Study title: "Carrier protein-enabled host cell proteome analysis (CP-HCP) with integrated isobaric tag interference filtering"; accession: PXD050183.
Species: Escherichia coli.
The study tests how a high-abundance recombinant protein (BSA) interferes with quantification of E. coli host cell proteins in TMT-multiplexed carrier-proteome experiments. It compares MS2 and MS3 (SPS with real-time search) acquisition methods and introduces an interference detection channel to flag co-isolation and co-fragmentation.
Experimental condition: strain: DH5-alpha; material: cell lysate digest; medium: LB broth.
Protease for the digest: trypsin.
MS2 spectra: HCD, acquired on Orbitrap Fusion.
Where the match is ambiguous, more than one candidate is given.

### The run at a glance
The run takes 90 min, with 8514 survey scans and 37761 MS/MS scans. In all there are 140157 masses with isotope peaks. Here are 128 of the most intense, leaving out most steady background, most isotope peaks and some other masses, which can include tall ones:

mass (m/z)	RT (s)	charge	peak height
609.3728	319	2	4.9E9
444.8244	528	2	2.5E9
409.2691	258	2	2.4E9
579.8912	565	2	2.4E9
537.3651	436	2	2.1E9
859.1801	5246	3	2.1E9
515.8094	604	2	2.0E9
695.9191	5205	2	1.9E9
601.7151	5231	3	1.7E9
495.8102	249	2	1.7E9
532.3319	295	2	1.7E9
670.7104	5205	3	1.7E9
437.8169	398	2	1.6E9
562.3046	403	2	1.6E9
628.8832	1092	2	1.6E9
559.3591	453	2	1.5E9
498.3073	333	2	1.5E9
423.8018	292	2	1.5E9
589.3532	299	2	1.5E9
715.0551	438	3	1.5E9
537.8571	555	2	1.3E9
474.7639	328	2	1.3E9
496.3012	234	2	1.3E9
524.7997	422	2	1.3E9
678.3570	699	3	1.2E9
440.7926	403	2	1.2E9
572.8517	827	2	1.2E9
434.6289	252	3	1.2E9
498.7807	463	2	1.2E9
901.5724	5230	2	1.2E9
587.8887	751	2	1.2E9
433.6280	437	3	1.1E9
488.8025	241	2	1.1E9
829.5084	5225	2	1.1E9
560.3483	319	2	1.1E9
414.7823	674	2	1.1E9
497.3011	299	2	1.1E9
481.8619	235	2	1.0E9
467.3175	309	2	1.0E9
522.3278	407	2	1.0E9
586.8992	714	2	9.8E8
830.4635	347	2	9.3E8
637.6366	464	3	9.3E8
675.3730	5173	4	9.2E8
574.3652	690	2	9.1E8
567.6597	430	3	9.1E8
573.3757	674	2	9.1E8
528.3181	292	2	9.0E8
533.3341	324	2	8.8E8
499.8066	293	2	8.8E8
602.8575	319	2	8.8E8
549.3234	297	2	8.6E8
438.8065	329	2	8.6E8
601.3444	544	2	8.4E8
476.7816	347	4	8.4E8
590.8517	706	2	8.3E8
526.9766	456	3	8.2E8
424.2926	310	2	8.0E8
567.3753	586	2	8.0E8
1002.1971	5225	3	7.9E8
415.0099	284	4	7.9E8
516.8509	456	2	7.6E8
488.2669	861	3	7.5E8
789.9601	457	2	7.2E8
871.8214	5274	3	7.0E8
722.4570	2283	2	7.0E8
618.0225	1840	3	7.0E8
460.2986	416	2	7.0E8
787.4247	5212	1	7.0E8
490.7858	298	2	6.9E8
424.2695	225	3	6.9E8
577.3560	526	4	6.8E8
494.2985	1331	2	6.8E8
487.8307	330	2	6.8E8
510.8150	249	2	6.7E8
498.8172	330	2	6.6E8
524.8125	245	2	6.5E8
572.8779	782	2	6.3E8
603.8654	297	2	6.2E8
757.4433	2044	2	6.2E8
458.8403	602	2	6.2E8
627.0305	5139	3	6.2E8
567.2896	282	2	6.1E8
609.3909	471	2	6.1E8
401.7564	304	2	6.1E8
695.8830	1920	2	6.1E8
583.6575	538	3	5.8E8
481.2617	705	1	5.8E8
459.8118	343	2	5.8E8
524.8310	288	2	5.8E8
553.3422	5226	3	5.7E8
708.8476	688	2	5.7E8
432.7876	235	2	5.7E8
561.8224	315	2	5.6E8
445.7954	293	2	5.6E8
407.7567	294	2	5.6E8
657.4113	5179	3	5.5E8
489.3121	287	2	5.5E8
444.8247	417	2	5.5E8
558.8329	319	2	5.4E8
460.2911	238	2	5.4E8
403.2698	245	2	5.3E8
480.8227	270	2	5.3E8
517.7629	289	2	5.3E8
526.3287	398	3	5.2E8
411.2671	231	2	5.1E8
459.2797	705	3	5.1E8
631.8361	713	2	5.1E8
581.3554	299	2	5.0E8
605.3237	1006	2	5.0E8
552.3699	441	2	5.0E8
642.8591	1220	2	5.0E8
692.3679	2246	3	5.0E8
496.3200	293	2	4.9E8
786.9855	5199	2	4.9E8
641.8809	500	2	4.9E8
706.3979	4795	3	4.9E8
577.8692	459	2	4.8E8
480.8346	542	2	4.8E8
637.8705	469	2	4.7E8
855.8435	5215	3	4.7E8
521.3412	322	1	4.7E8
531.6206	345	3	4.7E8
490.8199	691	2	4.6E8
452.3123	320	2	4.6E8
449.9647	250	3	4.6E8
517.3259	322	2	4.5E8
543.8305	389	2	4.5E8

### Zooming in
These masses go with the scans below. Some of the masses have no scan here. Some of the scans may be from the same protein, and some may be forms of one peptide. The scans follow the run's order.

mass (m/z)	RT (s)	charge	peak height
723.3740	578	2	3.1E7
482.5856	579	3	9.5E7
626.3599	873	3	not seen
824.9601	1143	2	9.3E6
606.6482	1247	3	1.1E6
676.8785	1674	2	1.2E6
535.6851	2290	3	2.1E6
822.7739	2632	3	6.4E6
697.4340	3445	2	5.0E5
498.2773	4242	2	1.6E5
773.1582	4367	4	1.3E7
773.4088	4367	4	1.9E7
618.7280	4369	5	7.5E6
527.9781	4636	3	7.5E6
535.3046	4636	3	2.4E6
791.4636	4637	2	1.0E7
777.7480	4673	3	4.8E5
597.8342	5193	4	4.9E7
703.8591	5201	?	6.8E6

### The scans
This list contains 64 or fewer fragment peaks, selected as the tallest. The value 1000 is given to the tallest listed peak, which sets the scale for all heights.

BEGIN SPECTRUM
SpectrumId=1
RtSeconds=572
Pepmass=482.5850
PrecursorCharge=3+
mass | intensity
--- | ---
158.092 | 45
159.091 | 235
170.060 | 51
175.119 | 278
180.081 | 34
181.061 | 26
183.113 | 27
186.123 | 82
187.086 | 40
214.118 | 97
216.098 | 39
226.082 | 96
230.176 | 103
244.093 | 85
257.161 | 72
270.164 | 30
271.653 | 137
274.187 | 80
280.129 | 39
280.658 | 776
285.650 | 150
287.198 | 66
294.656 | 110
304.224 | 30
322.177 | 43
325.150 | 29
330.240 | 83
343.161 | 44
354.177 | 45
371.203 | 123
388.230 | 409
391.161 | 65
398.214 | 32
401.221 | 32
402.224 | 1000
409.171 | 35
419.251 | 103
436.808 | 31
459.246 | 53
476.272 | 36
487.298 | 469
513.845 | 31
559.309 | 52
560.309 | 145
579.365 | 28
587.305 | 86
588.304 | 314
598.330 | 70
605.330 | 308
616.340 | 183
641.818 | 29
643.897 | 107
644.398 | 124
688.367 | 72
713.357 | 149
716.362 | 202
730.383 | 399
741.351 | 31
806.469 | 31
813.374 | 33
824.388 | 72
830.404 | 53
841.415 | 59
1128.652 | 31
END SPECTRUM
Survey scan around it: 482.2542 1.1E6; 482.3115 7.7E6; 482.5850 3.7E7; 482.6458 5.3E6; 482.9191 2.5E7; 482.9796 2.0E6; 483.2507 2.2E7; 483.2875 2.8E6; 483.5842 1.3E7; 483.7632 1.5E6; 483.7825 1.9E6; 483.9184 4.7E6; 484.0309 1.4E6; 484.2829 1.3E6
Candidate sequences:
* (+229.16)-GDWQNEVNVR (confidence 0.99)
From: Formate acetyltransferase 1 (pflB, P09373)
Ion assignments: 487.298 = y4, 388.230 = y3, 730.383 = y6, 175.119 = y1, 159.091 = immonium W, 716.362 = b4, 616.340 = y5, 713.357 = y6-NH3, 371.203 = y3-NH3, 214.118 = int VN, 226.082 = int NE-H2O, 244.093 = int NE, 186.123 = int VN-CO, 274.187 = y2, 257.161 = y2-NH3, 598.330 = y5-H2O, 841.415 = y7-NH3, 830.404 = b5, 158.092 = y1-NH3, 343.161 = int NEV, 216.098 = int NE-CO, 813.374 = b5-NH3, 325.150 = int NEV-H2O

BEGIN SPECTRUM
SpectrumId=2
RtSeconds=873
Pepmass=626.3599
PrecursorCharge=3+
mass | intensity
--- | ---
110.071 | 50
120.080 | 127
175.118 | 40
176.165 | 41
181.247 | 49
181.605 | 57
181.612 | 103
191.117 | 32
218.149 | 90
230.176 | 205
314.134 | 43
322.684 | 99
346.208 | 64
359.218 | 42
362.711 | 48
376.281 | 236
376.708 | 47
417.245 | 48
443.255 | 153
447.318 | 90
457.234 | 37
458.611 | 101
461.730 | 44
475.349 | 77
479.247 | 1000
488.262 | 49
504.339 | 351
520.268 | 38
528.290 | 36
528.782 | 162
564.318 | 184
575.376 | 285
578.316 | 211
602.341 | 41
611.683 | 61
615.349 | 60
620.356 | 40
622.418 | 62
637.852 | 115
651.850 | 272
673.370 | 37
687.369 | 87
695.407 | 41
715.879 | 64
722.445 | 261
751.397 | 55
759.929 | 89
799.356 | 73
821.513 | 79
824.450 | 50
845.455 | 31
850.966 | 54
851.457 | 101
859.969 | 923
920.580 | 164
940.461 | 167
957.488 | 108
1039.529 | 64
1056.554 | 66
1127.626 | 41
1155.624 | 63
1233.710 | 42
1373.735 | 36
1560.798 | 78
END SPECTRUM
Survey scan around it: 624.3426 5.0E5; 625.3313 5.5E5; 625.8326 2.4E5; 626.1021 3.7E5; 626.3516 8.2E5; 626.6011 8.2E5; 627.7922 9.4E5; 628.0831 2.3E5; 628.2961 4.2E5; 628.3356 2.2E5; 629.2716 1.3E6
Candidate sequences:
* (+229.16)-EERPTDVVFAGAK(+229.16) (confidence 0.99)
From: Glutathione S-transferase YfcF (yfcF, P77544)
Ion assignments: 479.247 = b6++, 504.339 = y3, 575.376 = y4, 651.850 = b9++, 722.445 = y5, 376.281 = y1, 578.316 = b8++, 940.461 = b6-NH3, 920.580 = y7, 528.782 = b7++, 120.080 = immonium F, 957.488 = b6, 322.684 = b3++, 447.318 = y2, 759.929 = y12++, 687.369 = b10++, 821.513 = y6, 1056.554 = b7, 1039.529 = b7-NH3, 715.879 = b11++, 1155.624 = b8, 751.397 = b12++, 824.450 = b5-H2O, 488.262 = b2, 314.134 = int PTD, 1233.710 = y10, 359.218 = b1, 1127.626 = a8, 695.407 = y11++, 620.356 = precursor-H2O+++, 520.268 = b7-NH3++, 1373.735 = b10

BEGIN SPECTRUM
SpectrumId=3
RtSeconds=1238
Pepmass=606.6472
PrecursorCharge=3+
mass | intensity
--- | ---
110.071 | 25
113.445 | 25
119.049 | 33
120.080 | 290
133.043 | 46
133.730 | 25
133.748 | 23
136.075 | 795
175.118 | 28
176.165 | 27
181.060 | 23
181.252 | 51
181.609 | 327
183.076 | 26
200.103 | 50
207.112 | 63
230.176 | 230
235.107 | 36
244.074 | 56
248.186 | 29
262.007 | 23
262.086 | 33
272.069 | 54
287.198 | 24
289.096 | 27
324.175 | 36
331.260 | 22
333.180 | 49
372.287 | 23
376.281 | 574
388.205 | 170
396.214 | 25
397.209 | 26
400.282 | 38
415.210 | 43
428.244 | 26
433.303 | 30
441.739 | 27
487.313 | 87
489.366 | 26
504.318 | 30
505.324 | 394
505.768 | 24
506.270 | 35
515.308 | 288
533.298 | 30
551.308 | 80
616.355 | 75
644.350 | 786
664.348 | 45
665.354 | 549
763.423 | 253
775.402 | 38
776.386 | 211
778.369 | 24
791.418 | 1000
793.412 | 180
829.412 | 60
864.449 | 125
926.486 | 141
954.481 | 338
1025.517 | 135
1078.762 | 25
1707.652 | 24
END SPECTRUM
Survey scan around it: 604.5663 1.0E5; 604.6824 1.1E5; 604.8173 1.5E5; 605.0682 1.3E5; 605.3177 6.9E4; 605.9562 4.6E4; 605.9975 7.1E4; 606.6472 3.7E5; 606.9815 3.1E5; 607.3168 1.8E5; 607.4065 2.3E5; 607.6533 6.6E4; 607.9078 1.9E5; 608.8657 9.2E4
Candidate sequences:
* (+229.16)-GIDEFYAQC(+57.02)EK(+229.16) (confidence 0.99)
From: Tryptophan synthase alpha chain (trpA, Q8X7B5)
Ion assignments: 791.418 = b5, 136.075 = immonium Y, 644.350 = b4, 376.281 = y1, 665.354 = y3, 505.324 = y2, 954.481 = b6, 120.080 = immonium F, 515.308 = b3, 763.423 = a5, 776.386 = y4-NH3, 793.412 = y4, 388.205 = y4-H2O++, 926.486 = a6, 1025.517 = b7, 864.449 = y5, 487.313 = a3, 616.355 = a4, 207.112 = int YA-CO, 200.103 = int AQ, 333.180 = y3++, 133.043 = immonium C(cam), 400.282 = b2, 775.402 = y4-H2O, 324.175 = y3-H2O++, 235.107 = int YA, 289.096 = int QC(+57.02), 397.209 = y4++, 287.198 = b1, 372.287 = a2

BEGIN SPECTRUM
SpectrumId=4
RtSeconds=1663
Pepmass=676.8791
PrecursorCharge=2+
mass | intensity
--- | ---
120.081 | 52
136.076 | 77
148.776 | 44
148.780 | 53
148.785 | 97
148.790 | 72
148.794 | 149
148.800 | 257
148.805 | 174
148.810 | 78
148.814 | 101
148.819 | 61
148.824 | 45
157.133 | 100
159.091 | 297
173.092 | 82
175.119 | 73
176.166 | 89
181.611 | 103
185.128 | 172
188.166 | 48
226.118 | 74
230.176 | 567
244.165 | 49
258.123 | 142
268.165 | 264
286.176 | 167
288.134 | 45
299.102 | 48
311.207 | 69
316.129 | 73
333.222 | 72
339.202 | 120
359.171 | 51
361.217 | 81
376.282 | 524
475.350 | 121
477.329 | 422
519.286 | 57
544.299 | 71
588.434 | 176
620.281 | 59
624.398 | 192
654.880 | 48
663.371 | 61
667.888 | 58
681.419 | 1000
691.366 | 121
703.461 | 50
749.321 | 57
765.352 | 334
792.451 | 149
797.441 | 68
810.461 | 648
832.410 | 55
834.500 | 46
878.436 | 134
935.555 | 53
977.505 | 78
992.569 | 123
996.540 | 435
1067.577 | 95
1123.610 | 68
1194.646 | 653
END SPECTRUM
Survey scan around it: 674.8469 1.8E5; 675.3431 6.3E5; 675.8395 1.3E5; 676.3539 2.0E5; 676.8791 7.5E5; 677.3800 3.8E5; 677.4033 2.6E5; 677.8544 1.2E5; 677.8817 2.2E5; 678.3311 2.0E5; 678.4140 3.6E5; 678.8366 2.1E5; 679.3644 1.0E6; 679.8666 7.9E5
Candidate sequences:
* LATAWEGFTK(+229.16) (confidence 0.99)
From: Formate acetyltransferase 1 (pflB, P09373)
Ion assignments: 681.419 = y4, 810.461 = y5, 376.282 = y1, 996.540 = y6, 477.329 = y2, 159.091 = immonium W, 268.165 = b3-H2O, 624.398 = y3, 185.128 = b2, 286.176 = b3, 792.451 = y5-H2O, 258.123 = int AW, 339.202 = b4-H2O, 157.133 = a2, 1067.577 = y7, 173.092 = int AT, 316.129 = int WE, 120.081 = immonium F, 359.171 = int TAW, 288.134 = int WE-CO

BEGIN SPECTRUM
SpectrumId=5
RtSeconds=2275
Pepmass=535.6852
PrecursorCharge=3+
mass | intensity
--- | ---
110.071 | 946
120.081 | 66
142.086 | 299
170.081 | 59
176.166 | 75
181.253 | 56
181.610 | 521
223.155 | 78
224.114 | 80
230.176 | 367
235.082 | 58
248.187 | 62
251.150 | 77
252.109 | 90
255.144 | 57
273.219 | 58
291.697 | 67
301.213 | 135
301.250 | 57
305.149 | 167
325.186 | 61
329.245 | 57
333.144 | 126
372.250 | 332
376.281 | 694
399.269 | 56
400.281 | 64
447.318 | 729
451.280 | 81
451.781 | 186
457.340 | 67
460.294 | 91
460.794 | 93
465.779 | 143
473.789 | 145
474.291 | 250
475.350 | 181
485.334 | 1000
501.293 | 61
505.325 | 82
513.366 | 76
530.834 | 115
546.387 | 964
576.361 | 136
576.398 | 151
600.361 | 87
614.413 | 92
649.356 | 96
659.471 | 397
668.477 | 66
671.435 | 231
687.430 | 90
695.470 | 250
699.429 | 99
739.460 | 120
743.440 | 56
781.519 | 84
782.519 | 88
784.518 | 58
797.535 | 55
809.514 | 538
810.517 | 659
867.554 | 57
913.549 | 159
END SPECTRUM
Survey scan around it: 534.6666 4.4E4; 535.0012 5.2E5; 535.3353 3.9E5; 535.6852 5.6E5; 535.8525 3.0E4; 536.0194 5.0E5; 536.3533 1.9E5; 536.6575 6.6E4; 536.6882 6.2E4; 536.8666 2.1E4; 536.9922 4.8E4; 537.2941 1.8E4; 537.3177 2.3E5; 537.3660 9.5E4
Candidate sequences:
* (+229.16)-AALPLNHLVAK(+229.16) (confidence 0.99)
From: Tryptophan synthase alpha chain (trpA, Q8X7B5)
Ion assignments: 485.334 = b3, 546.387 = y3, 110.071 = immonium H, 447.318 = y2, 376.281 = y1, 809.514 = b6, 659.471 = y4, 372.250 = b2, 695.470 = b5, 473.789 = b7++, 301.213 = b1, 781.519 = a6, 457.340 = a3, 273.219 = a1

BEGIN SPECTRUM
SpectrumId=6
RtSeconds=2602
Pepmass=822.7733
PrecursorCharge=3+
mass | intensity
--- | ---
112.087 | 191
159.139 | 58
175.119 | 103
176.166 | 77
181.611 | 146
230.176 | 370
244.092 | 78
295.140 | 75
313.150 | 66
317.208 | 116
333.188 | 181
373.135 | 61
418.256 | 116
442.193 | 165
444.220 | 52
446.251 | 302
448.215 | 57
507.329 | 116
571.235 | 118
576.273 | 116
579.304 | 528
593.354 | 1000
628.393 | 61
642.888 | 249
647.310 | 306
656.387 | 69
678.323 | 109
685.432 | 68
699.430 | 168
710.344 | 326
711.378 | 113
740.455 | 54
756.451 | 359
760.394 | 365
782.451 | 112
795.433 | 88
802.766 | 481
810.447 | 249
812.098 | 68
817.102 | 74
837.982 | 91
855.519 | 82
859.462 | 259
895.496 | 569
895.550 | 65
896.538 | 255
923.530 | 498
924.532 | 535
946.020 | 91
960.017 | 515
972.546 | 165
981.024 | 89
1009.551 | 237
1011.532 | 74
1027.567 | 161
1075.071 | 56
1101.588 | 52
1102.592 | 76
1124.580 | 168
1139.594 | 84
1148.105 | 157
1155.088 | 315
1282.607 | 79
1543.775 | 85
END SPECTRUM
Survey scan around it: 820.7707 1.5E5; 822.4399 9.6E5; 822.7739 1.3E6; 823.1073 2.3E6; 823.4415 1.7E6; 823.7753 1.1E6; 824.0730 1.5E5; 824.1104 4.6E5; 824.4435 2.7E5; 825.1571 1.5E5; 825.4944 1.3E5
Candidate sequences:
* (+229.16)-SEPIK(+229.16)GDLLNYDEVMER (confidence 0.90)
From: a variant or close relative of Formate acetyltransferase 1 (pflB, P09373)
Ion assignments: 593.354 = b7++, 446.251 = b2, 112.087 = immonium R-NH3, 317.208 = b1, 418.256 = a2, 507.329 = b5++, 175.119 = y1, 817.102 = precursor-NH3+++, 656.387 = b4, 628.393 = a4

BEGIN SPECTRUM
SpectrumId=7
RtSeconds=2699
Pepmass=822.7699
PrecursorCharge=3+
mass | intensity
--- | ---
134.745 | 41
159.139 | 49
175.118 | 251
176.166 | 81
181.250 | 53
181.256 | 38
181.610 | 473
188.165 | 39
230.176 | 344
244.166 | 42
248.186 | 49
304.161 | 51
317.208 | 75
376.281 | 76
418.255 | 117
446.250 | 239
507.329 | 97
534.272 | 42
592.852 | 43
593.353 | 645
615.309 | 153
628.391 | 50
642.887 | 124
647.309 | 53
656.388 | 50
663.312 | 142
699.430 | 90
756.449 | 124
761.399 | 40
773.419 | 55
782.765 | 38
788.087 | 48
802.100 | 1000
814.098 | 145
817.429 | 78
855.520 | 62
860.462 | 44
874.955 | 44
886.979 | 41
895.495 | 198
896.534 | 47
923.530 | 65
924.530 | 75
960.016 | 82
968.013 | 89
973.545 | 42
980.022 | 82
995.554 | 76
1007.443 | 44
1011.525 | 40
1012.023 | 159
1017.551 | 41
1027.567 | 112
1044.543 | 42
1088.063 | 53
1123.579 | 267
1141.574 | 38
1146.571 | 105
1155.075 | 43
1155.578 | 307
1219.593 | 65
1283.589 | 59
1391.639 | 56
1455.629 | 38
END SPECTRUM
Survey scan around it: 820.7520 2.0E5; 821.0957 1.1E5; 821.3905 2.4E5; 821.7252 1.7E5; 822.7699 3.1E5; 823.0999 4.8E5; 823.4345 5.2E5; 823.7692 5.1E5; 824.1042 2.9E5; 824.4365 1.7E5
The same precursor as scan 6, but 2 min later. The peaks in common include scan 6's b1, b2, b4, b5++, b7++ and y1.
Candidate sequences:
* (+229.16)-SEPIK(+229.16)GDLLNYDEVMER (confidence 0.99)
From: a variant or close relative of Formate acetyltransferase 1 (pflB, P09373)
Ion assignments: 593.353 = b7++, 175.118 = y1, 446.250 = b2, 663.312 = y5, 418.255 = a2, 507.329 = b5++, 317.208 = b1, 304.161 = y2, 628.391 = a4, 656.388 = b4, 534.272 = y4

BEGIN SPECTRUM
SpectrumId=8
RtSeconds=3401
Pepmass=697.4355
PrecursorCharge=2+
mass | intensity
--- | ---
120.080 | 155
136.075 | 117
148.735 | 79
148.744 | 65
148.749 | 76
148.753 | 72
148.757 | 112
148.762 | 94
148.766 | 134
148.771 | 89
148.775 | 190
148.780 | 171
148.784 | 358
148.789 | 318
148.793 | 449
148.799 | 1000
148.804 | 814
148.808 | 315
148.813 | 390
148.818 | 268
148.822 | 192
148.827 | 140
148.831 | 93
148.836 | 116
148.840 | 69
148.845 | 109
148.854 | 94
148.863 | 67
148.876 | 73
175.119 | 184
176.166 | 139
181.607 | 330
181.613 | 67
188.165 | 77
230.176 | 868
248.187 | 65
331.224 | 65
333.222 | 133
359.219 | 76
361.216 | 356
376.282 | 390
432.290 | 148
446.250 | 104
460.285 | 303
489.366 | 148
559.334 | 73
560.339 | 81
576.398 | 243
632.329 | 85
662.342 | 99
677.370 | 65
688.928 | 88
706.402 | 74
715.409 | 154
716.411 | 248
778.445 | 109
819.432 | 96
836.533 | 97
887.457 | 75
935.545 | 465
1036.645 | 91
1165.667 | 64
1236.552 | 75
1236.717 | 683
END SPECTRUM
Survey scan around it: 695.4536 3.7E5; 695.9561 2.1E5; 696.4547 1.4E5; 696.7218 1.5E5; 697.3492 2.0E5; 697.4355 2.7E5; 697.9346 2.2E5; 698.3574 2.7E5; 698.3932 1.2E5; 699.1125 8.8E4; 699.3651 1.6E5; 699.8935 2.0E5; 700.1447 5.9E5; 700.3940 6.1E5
Candidate sequences:
* (+229.16)-ESLFAQLK(+229.16) (confidence 0.70)
From: Tryptophan synthase alpha chain (trpA, Q8X7B5), if the peptide is right
Ion assignments: 376.282 = y1, 120.080 = immonium F, 489.366 = y2, 446.250 = b2, 688.928 = precursor-NH3++, 359.219 = b1, 706.402 = b4, 559.334 = b3, 331.224 = a1

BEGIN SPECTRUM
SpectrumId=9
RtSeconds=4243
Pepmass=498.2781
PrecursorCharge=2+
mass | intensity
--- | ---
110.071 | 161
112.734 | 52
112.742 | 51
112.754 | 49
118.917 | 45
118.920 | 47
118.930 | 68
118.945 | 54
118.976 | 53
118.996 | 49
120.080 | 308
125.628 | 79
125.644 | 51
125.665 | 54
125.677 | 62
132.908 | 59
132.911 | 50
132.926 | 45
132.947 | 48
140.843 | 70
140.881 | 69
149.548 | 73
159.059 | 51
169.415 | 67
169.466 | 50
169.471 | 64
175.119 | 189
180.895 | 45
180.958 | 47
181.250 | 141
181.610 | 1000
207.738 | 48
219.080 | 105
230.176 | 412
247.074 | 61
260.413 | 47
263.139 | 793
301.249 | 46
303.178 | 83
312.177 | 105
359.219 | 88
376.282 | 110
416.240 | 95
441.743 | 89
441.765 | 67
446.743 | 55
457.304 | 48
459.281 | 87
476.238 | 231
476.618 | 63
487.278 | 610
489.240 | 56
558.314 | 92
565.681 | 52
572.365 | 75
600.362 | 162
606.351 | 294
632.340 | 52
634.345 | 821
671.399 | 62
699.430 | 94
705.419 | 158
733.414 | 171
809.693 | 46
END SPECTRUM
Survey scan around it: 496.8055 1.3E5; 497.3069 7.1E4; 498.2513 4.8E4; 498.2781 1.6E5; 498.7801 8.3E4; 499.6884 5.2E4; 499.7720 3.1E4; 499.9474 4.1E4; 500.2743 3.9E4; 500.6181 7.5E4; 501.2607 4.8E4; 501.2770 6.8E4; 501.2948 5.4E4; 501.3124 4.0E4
Candidate sequences:
* (+229.16)-EGAFVPF (confidence 0.90)
From: Tryptophan synthase alpha chain (trpA, Q8X7B5)
Ion assignments: 634.345 = b4, 263.139 = y2, 487.278 = b3, 120.080 = immonium F, 606.351 = a4, 733.414 = b5, 705.419 = a5, 416.240 = b2, 359.219 = b1, 459.281 = a3

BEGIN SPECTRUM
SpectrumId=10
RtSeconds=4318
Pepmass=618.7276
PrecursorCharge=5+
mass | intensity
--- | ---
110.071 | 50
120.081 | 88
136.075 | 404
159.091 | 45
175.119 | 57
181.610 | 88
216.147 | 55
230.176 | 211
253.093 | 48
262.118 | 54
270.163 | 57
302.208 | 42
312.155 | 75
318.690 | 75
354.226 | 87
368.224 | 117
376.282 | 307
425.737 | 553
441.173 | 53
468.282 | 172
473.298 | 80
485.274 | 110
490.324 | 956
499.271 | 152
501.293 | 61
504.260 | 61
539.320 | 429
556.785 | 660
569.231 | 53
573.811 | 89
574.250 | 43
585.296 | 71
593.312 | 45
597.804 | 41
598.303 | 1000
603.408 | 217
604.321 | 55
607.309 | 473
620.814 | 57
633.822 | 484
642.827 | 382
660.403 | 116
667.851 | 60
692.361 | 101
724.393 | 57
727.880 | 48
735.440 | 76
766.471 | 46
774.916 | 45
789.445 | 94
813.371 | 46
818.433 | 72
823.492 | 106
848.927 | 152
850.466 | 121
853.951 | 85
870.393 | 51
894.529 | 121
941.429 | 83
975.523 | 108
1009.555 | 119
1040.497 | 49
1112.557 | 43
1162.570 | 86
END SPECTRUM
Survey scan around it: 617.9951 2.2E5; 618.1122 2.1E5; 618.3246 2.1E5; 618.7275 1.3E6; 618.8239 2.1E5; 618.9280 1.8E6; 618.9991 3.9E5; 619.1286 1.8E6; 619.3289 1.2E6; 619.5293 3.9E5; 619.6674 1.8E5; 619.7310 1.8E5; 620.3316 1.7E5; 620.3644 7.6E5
Candidate sequences:
* (+229.16)-THAPVDFDTAVASTITSHDAGYINK(+229.16) (confidence 0.99)
From: Formate acetyltransferase 1 (pflB, P09373)
Ion assignments: 598.303 = b9-H2O++, 490.324 = y2, 556.785 = b8++, 425.737 = b6++, 633.822 = b10-H2O++, 607.309 = b9++, 539.320 = b3, 136.075 = immonium Y, 642.827 = b10++, 376.282 = y1, 603.408 = y3, 468.282 = b2, 499.271 = b7++, 894.529 = y6, 850.466 = b6, 1009.555 = y7, 368.224 = b5++, 823.492 = y5, 692.361 = b11++, 573.811 = y8++, 120.081 = immonium F, 1162.570 = b21++, 853.951 = y14++, 473.298 = y2-NH3, 735.440 = b5, 318.690 = b4++, 312.155 = int PVD, 818.433 = y13++, 667.851 = y10++, 270.163 = b3++, 724.393 = y11++, 441.173 = int TSHD, 110.071 = immonium H, 727.880 = b12++, 253.093 = int HD, 766.471 = y4, 774.916 = y12++, 574.250 = int PVDFD, 1112.557 = b8, 302.208 = y3++

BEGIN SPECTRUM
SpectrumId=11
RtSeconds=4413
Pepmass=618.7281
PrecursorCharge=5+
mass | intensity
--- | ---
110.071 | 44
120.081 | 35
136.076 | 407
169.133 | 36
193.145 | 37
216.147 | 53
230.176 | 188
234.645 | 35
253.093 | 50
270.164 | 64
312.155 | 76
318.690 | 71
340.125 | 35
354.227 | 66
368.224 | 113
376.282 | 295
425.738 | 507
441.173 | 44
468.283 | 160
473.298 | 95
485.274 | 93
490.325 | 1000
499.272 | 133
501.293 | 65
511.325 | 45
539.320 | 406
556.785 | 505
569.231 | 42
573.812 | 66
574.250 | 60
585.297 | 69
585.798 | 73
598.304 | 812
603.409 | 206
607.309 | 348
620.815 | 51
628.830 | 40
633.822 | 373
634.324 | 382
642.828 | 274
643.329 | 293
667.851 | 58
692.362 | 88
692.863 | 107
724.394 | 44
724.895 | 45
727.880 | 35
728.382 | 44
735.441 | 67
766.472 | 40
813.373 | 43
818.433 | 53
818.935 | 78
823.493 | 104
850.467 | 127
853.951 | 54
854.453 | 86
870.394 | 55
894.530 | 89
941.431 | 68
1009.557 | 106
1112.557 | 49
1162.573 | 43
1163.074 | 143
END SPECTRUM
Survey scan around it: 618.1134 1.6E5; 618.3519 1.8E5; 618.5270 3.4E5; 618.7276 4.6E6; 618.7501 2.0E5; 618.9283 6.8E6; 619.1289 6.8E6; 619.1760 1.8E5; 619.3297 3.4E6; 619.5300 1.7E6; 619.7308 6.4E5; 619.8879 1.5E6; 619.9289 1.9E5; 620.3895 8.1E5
The same precursor as scan 10, but 2 min later. Shared peaks include scan 10's y5, y6, y7, y8++, y10++, y11++, y13++ and y14++.
Candidate sequences:
* (+229.16)-THAPVDFDTAVASTITSHDAGYINK(+229.16) (confidence 0.99)
From: Formate acetyltransferase 1 (pflB, P09373)
Ion assignments: 490.325 = y2, 598.304 = b9-H2O++, 425.738 = b6++, 556.785 = b8++, 136.076 = immonium Y, 539.320 = b3, 634.324 = b10-H2O++ isotope, 633.822 = b10-H2O++, 607.309 = b9++, 376.282 = y1, 643.329 = b10++ isotope, 642.828 = b10++, 603.409 = y3, 468.283 = b2, 499.272 = b7++, 850.467 = b6, 368.224 = b5++, 692.863 = b11++ isotope, 1009.557 = y7, 823.493 = y5, 473.298 = y2-NH3, 894.530 = y6, 692.362 = b11++, 854.453 = y14++ isotope, 818.935 = y13++ isotope, 312.155 = int PVD, 318.690 = b4++, 735.441 = b5, 573.812 = y8++, 270.164 = b3++, 574.250 = int PVDFD, 667.851 = y10++, 853.951 = y14++, 818.433 = y13++, 253.093 = int HD, 1112.557 = b8, 724.895 = y11++ isotope, 511.325 = a3, 441.173 = int TSHD, 728.382 = b12++ isotope, 110.071 = immonium H, 724.394 = y11++, 1162.573 = b21++, 766.472 = y4, 234.645 = b2++, 120.081 = immonium F, 340.125 = int SHD, 727.880 = b12++

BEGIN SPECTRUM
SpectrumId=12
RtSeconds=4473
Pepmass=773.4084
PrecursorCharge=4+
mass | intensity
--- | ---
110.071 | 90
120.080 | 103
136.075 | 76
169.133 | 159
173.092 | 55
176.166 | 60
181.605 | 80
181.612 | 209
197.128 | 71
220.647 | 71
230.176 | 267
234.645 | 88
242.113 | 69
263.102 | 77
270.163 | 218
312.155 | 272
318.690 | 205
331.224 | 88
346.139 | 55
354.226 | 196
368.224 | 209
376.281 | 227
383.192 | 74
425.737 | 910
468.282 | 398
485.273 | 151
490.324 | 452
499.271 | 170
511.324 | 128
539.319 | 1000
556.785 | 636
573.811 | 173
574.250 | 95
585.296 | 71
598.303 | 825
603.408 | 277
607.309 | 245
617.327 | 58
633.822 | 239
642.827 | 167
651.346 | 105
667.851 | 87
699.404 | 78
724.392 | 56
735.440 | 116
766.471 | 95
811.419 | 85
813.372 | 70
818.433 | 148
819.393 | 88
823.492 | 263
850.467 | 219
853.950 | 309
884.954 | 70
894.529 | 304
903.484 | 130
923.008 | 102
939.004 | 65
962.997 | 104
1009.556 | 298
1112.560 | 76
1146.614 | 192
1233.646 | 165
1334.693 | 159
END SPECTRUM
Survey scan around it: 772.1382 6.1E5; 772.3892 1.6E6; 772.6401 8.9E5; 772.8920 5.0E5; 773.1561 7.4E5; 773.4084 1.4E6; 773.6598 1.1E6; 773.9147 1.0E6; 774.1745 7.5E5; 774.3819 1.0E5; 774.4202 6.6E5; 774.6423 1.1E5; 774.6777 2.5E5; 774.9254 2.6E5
Candidate sequences:
* (+229.16)-THAPVDFDTAVASTITSHDAGYINK(+229.16) with an M+1 precursor (confidence 0.99)
From: Formate acetyltransferase 1 (pflB, P09373)
Ion assignments: 539.319 = b3, 425.737 = b6++, 598.303 = b9-H2O++, 556.785 = b8++, 490.324 = y2, 468.282 = b2, 853.950 = y14++, 894.529 = y6, 1009.556 = y7, 603.408 = y3, 312.155 = int PVD, 823.492 = y5, 607.309 = b9++, 633.822 = b10-H2O++, 376.281 = y1, 850.467 = b6, 270.163 = b3++, 368.224 = b5++, 318.690 = b4++, 1146.614 = y8, 573.811 = y8++, 499.271 = b7++, 642.827 = b10++, 1233.646 = y9, 1334.693 = y10, 169.133 = int PV-CO, 818.433 = y13++, 903.484 = y15++, 511.324 = a3, 735.440 = b5, 120.080 = immonium F, 574.250 = int PVDFD, 766.471 = y4, 110.071 = immonium H, 234.645 = b2++, 331.224 = b1, 667.851 = y10++, 263.102 = int DF, 1112.560 = b8, 136.075 = immonium Y, 383.192 = int APVD, 197.128 = int PV, 939.004 = y16++, 617.327 = y9++, 724.392 = y11++, 173.092 = int TA

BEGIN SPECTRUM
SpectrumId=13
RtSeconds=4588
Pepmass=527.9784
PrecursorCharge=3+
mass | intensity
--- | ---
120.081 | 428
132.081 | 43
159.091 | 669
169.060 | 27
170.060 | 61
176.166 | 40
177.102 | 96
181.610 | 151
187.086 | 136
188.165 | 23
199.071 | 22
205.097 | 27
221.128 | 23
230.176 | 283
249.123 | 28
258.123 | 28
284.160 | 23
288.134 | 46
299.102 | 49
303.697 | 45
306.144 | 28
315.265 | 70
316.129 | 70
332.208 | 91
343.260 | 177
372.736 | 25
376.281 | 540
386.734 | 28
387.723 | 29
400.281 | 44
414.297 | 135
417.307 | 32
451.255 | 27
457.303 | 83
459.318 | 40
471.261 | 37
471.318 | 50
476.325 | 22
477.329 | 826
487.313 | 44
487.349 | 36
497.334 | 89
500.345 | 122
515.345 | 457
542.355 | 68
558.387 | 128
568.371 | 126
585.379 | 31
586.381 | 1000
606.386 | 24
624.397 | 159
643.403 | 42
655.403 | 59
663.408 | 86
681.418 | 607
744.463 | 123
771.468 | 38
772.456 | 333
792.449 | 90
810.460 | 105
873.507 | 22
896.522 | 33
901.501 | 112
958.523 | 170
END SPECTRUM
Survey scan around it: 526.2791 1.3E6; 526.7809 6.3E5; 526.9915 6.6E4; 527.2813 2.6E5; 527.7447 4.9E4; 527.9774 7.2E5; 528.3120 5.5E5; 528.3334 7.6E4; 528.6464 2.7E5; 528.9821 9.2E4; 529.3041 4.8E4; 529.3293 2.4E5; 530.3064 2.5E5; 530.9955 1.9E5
Against scan 4, this peptide measures about 229.17 Da heavier. The peaks in common include scan 4's y1, y2, y3, y4 and y5. Moved by the same mass: scan 4's b2 to 414.297, b3 to 515.345.
Candidate sequences:
* (+229.16)-LATAWEGFTK(+229.16) (confidence 0.99)
From: Formate acetyltransferase 1 (pflB, P09373)
Ion assignments: 586.381 = b4, 477.329 = y2, 159.091 = immonium W, 681.418 = y4, 376.281 = y1, 515.345 = b3, 120.081 = immonium F, 772.456 = b5, 343.260 = b1, 958.523 = b7, 624.397 = y3, 414.297 = b2, 558.387 = a4, 568.371 = b4-H2O, 744.463 = a5, 901.501 = b6, 810.460 = y5, 177.102 = int GF-CO, 332.208 = y4-H2O++, 792.449 = y5-H2O, 497.334 = b3-H2O, 663.408 = y4-H2O, 315.265 = a1, 303.697 = y3-H2O++, 459.318 = y2-H2O, 487.349 = a3, 258.123 = int AW, 205.097 = int GF, 606.386 = y3-H2O, 873.507 = a6

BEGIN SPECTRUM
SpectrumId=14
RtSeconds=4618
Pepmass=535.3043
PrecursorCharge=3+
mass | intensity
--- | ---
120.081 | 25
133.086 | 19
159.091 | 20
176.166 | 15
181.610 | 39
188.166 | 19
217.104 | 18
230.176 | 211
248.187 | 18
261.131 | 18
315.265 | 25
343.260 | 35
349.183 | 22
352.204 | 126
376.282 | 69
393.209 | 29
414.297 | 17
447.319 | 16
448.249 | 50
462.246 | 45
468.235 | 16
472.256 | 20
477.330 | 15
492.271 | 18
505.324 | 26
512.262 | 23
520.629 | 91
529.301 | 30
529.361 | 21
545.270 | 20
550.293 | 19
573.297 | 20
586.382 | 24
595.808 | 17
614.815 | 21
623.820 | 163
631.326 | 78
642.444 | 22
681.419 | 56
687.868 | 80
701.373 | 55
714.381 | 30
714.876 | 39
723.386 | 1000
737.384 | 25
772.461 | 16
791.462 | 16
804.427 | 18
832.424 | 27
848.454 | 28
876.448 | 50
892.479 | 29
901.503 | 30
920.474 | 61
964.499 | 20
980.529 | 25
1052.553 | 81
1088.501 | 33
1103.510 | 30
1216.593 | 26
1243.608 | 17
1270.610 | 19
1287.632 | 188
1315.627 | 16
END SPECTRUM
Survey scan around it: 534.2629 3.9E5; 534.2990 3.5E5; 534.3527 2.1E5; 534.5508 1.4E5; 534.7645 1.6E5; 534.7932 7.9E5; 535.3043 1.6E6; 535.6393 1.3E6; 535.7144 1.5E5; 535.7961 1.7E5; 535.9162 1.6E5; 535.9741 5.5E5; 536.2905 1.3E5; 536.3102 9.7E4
Candidate sequences:
* (+229.16)-LATAWEGFTK(+229.16) and a sodium ion in place of a proton (+21.982 Da), position not fixed by the fragments (confidence 0.40)
From: Formate acetyltransferase 1 (pflB, P09373), if the peptide is right
Ion assignments: 631.326 = y9++, 376.282 = y1, 681.419 = y4, 343.260 = b1, 529.301 = precursor-H2O+++, 832.424 = y5, 980.529 = b7, 120.081 = immonium F, 315.265 = a1, 586.382 = b4, 545.270 = y7++, 159.091 = immonium W, 595.808 = y8++, 1243.608 = y9-H2O, 414.297 = b2, 772.461 = b5, 477.330 = y2

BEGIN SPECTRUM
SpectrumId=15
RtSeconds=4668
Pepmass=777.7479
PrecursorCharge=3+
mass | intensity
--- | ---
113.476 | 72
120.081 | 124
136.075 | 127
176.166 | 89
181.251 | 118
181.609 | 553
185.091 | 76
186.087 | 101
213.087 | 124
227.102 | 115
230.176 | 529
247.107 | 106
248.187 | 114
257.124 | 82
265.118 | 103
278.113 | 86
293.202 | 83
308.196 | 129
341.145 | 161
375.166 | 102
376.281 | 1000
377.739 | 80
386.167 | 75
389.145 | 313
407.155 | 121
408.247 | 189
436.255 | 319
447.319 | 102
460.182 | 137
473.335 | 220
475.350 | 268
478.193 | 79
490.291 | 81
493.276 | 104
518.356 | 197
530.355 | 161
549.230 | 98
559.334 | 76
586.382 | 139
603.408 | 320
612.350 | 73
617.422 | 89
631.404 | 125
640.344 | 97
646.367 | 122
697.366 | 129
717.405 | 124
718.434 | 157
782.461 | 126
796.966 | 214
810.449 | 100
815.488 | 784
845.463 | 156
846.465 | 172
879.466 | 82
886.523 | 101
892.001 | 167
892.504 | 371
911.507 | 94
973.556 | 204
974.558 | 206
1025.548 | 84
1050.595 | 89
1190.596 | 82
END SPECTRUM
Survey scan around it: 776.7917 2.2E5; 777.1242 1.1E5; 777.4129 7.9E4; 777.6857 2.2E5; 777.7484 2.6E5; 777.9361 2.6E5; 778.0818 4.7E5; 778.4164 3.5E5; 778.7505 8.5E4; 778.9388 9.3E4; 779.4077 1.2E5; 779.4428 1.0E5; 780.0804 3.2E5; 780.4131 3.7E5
Candidate sequences:
* EYNAAPPLQGFGISAPDQVK(+229.16) (confidence 0.99)
From: Tryptophan synthase alpha chain (trpA, Q8X7B5)
Ion assignments: 376.281 = y1, 815.488 = y5, 603.408 = y3, 436.255 = int PPLQ, 389.145 = b3-H2O, 475.350 = y2, 974.558 = y7 isotope, 973.556 = y7, 408.247 = y5++, 892.001 = y15++, 341.145 = int PDQ, 718.434 = y4, 586.382 = y3-NH3, 460.182 = b4-H2O, 308.196 = int PPL, 136.075 = immonium Y, 213.087 = int PD, 120.081 = immonium F, 407.155 = b3, 493.276 = int PPLQG, 265.118 = a2, 886.523 = y6, 186.087 = int NA, 549.230 = b5, 640.344 = int PPLQGF, 278.113 = int YN, 257.124 = int NAA, 478.193 = b4, 185.091 = int PD-CO

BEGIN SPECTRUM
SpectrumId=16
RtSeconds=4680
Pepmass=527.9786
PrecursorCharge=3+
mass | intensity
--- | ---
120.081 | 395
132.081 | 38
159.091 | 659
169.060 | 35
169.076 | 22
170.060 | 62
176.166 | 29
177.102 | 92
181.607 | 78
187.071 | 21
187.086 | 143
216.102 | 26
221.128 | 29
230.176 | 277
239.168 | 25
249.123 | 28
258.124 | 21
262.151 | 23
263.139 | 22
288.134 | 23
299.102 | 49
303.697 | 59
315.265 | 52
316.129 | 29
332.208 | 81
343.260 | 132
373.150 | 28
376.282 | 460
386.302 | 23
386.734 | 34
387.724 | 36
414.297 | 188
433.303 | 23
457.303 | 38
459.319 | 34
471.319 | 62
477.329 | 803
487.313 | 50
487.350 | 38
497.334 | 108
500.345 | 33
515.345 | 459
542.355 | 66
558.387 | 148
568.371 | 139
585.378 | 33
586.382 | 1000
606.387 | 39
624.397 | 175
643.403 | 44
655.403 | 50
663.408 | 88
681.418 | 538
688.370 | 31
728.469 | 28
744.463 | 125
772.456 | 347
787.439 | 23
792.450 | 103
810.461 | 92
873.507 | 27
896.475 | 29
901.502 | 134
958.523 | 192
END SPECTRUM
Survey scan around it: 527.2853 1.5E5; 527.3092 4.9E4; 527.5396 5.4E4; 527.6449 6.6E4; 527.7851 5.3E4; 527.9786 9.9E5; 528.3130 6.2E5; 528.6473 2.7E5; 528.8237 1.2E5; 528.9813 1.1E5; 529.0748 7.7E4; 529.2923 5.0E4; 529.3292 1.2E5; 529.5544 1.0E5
The same precursor as scan 13, but 2 min later. Recurring here: scan 13's b5, b6, b7, y1, y2, y3, y4 and y5.
Candidate sequences:
* (+229.16)-LATAWEGFTK(+229.16) (confidence 0.99)
From: Formate acetyltransferase 1 (pflB, P09373)
Ion assignments: 586.382 = b4, 477.329 = y2, 159.091 = immonium W, 681.418 = y4, 376.282 = y1, 515.345 = b3, 120.081 = immonium F, 772.456 = b5, 958.523 = b7, 414.297 = b2, 624.397 = y3, 558.387 = a4, 568.371 = b4-H2O, 901.502 = b6, 343.260 = b1, 744.463 = a5, 497.334 = b3-H2O, 792.450 = y5-H2O, 810.461 = y5, 663.408 = y4-H2O, 332.208 = y4-H2O++, 303.697 = y3-H2O++, 315.265 = a1, 606.387 = y3-H2O, 487.350 = a3, 169.060 = int EG-H2O, 459.319 = y2-H2O, 873.507 = a6, 239.168 = y2++, 386.302 = a2, 258.124 = int AW, 187.071 = int EG

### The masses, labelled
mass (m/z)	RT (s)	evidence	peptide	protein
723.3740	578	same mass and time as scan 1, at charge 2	(+229.16)-GDWQNEVNVR	pflB
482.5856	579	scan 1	(+229.16)-GDWQNEVNVR	pflB
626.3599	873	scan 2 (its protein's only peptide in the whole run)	(+229.16)-EERPTDVVFAGAK(+229.16)	yfcF (rests on one peptide)
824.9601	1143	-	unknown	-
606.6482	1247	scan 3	(+229.16)-GIDEFYAQC(+57.02)EK(+229.16)	trpA
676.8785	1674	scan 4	LATAWEGFTK(+229.16)	pflB
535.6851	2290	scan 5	(+229.16)-AALPLNHLVAK(+229.16)	trpA
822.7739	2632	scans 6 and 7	(+229.16)-SEPIK(+229.16)GDLLNYDEVMER	a variant or close relative of pflB
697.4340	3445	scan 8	(+229.16)-ESLFAQLK(+229.16) (uncertain)	trpA, if the peptide is right
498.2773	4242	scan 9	(+229.16)-EGAFVPF	trpA
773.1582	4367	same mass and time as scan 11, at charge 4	(+229.16)-THAPVDFDTAVASTITSHDAGYINK(+229.16)	pflB
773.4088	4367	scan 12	(+229.16)-THAPVDFDTAVASTITSHDAGYINK(+229.16) with an M+1 precursor	pflB
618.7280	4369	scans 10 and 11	(+229.16)-THAPVDFDTAVASTITSHDAGYINK(+229.16)	pflB
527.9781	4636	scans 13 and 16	(+229.16)-LATAWEGFTK(+229.16)	pflB
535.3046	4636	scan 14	(+229.16)-LATAWEGFTK(+229.16), carrying a sodium ion in place of a proton (+21.982 Da) at an undetermined site (only a guess)	pflB, if the peptide is right
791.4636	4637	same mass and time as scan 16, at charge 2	(+229.16)-LATAWEGFTK(+229.16)	pflB
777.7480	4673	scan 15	EYNAAPPLQGFGISAPDQVK(+229.16)	trpA
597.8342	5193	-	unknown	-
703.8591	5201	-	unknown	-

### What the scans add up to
- Scans 1, 4, 6, 7, 10, 11, 12, 13 and 16: 4 peptides of Formate acetyltransferase 1 (pflB, P09373) or of its close relatives. Scan 14 may belong here too.
- Scans 3, 5, 9 and 15: 4 peptides of Tryptophan synthase alpha chain (trpA, Q8X7B5). These scans cover residues 16-22, 110-120, 189-199 and 202-221 of its 268 residues. Scan 8 may belong here too.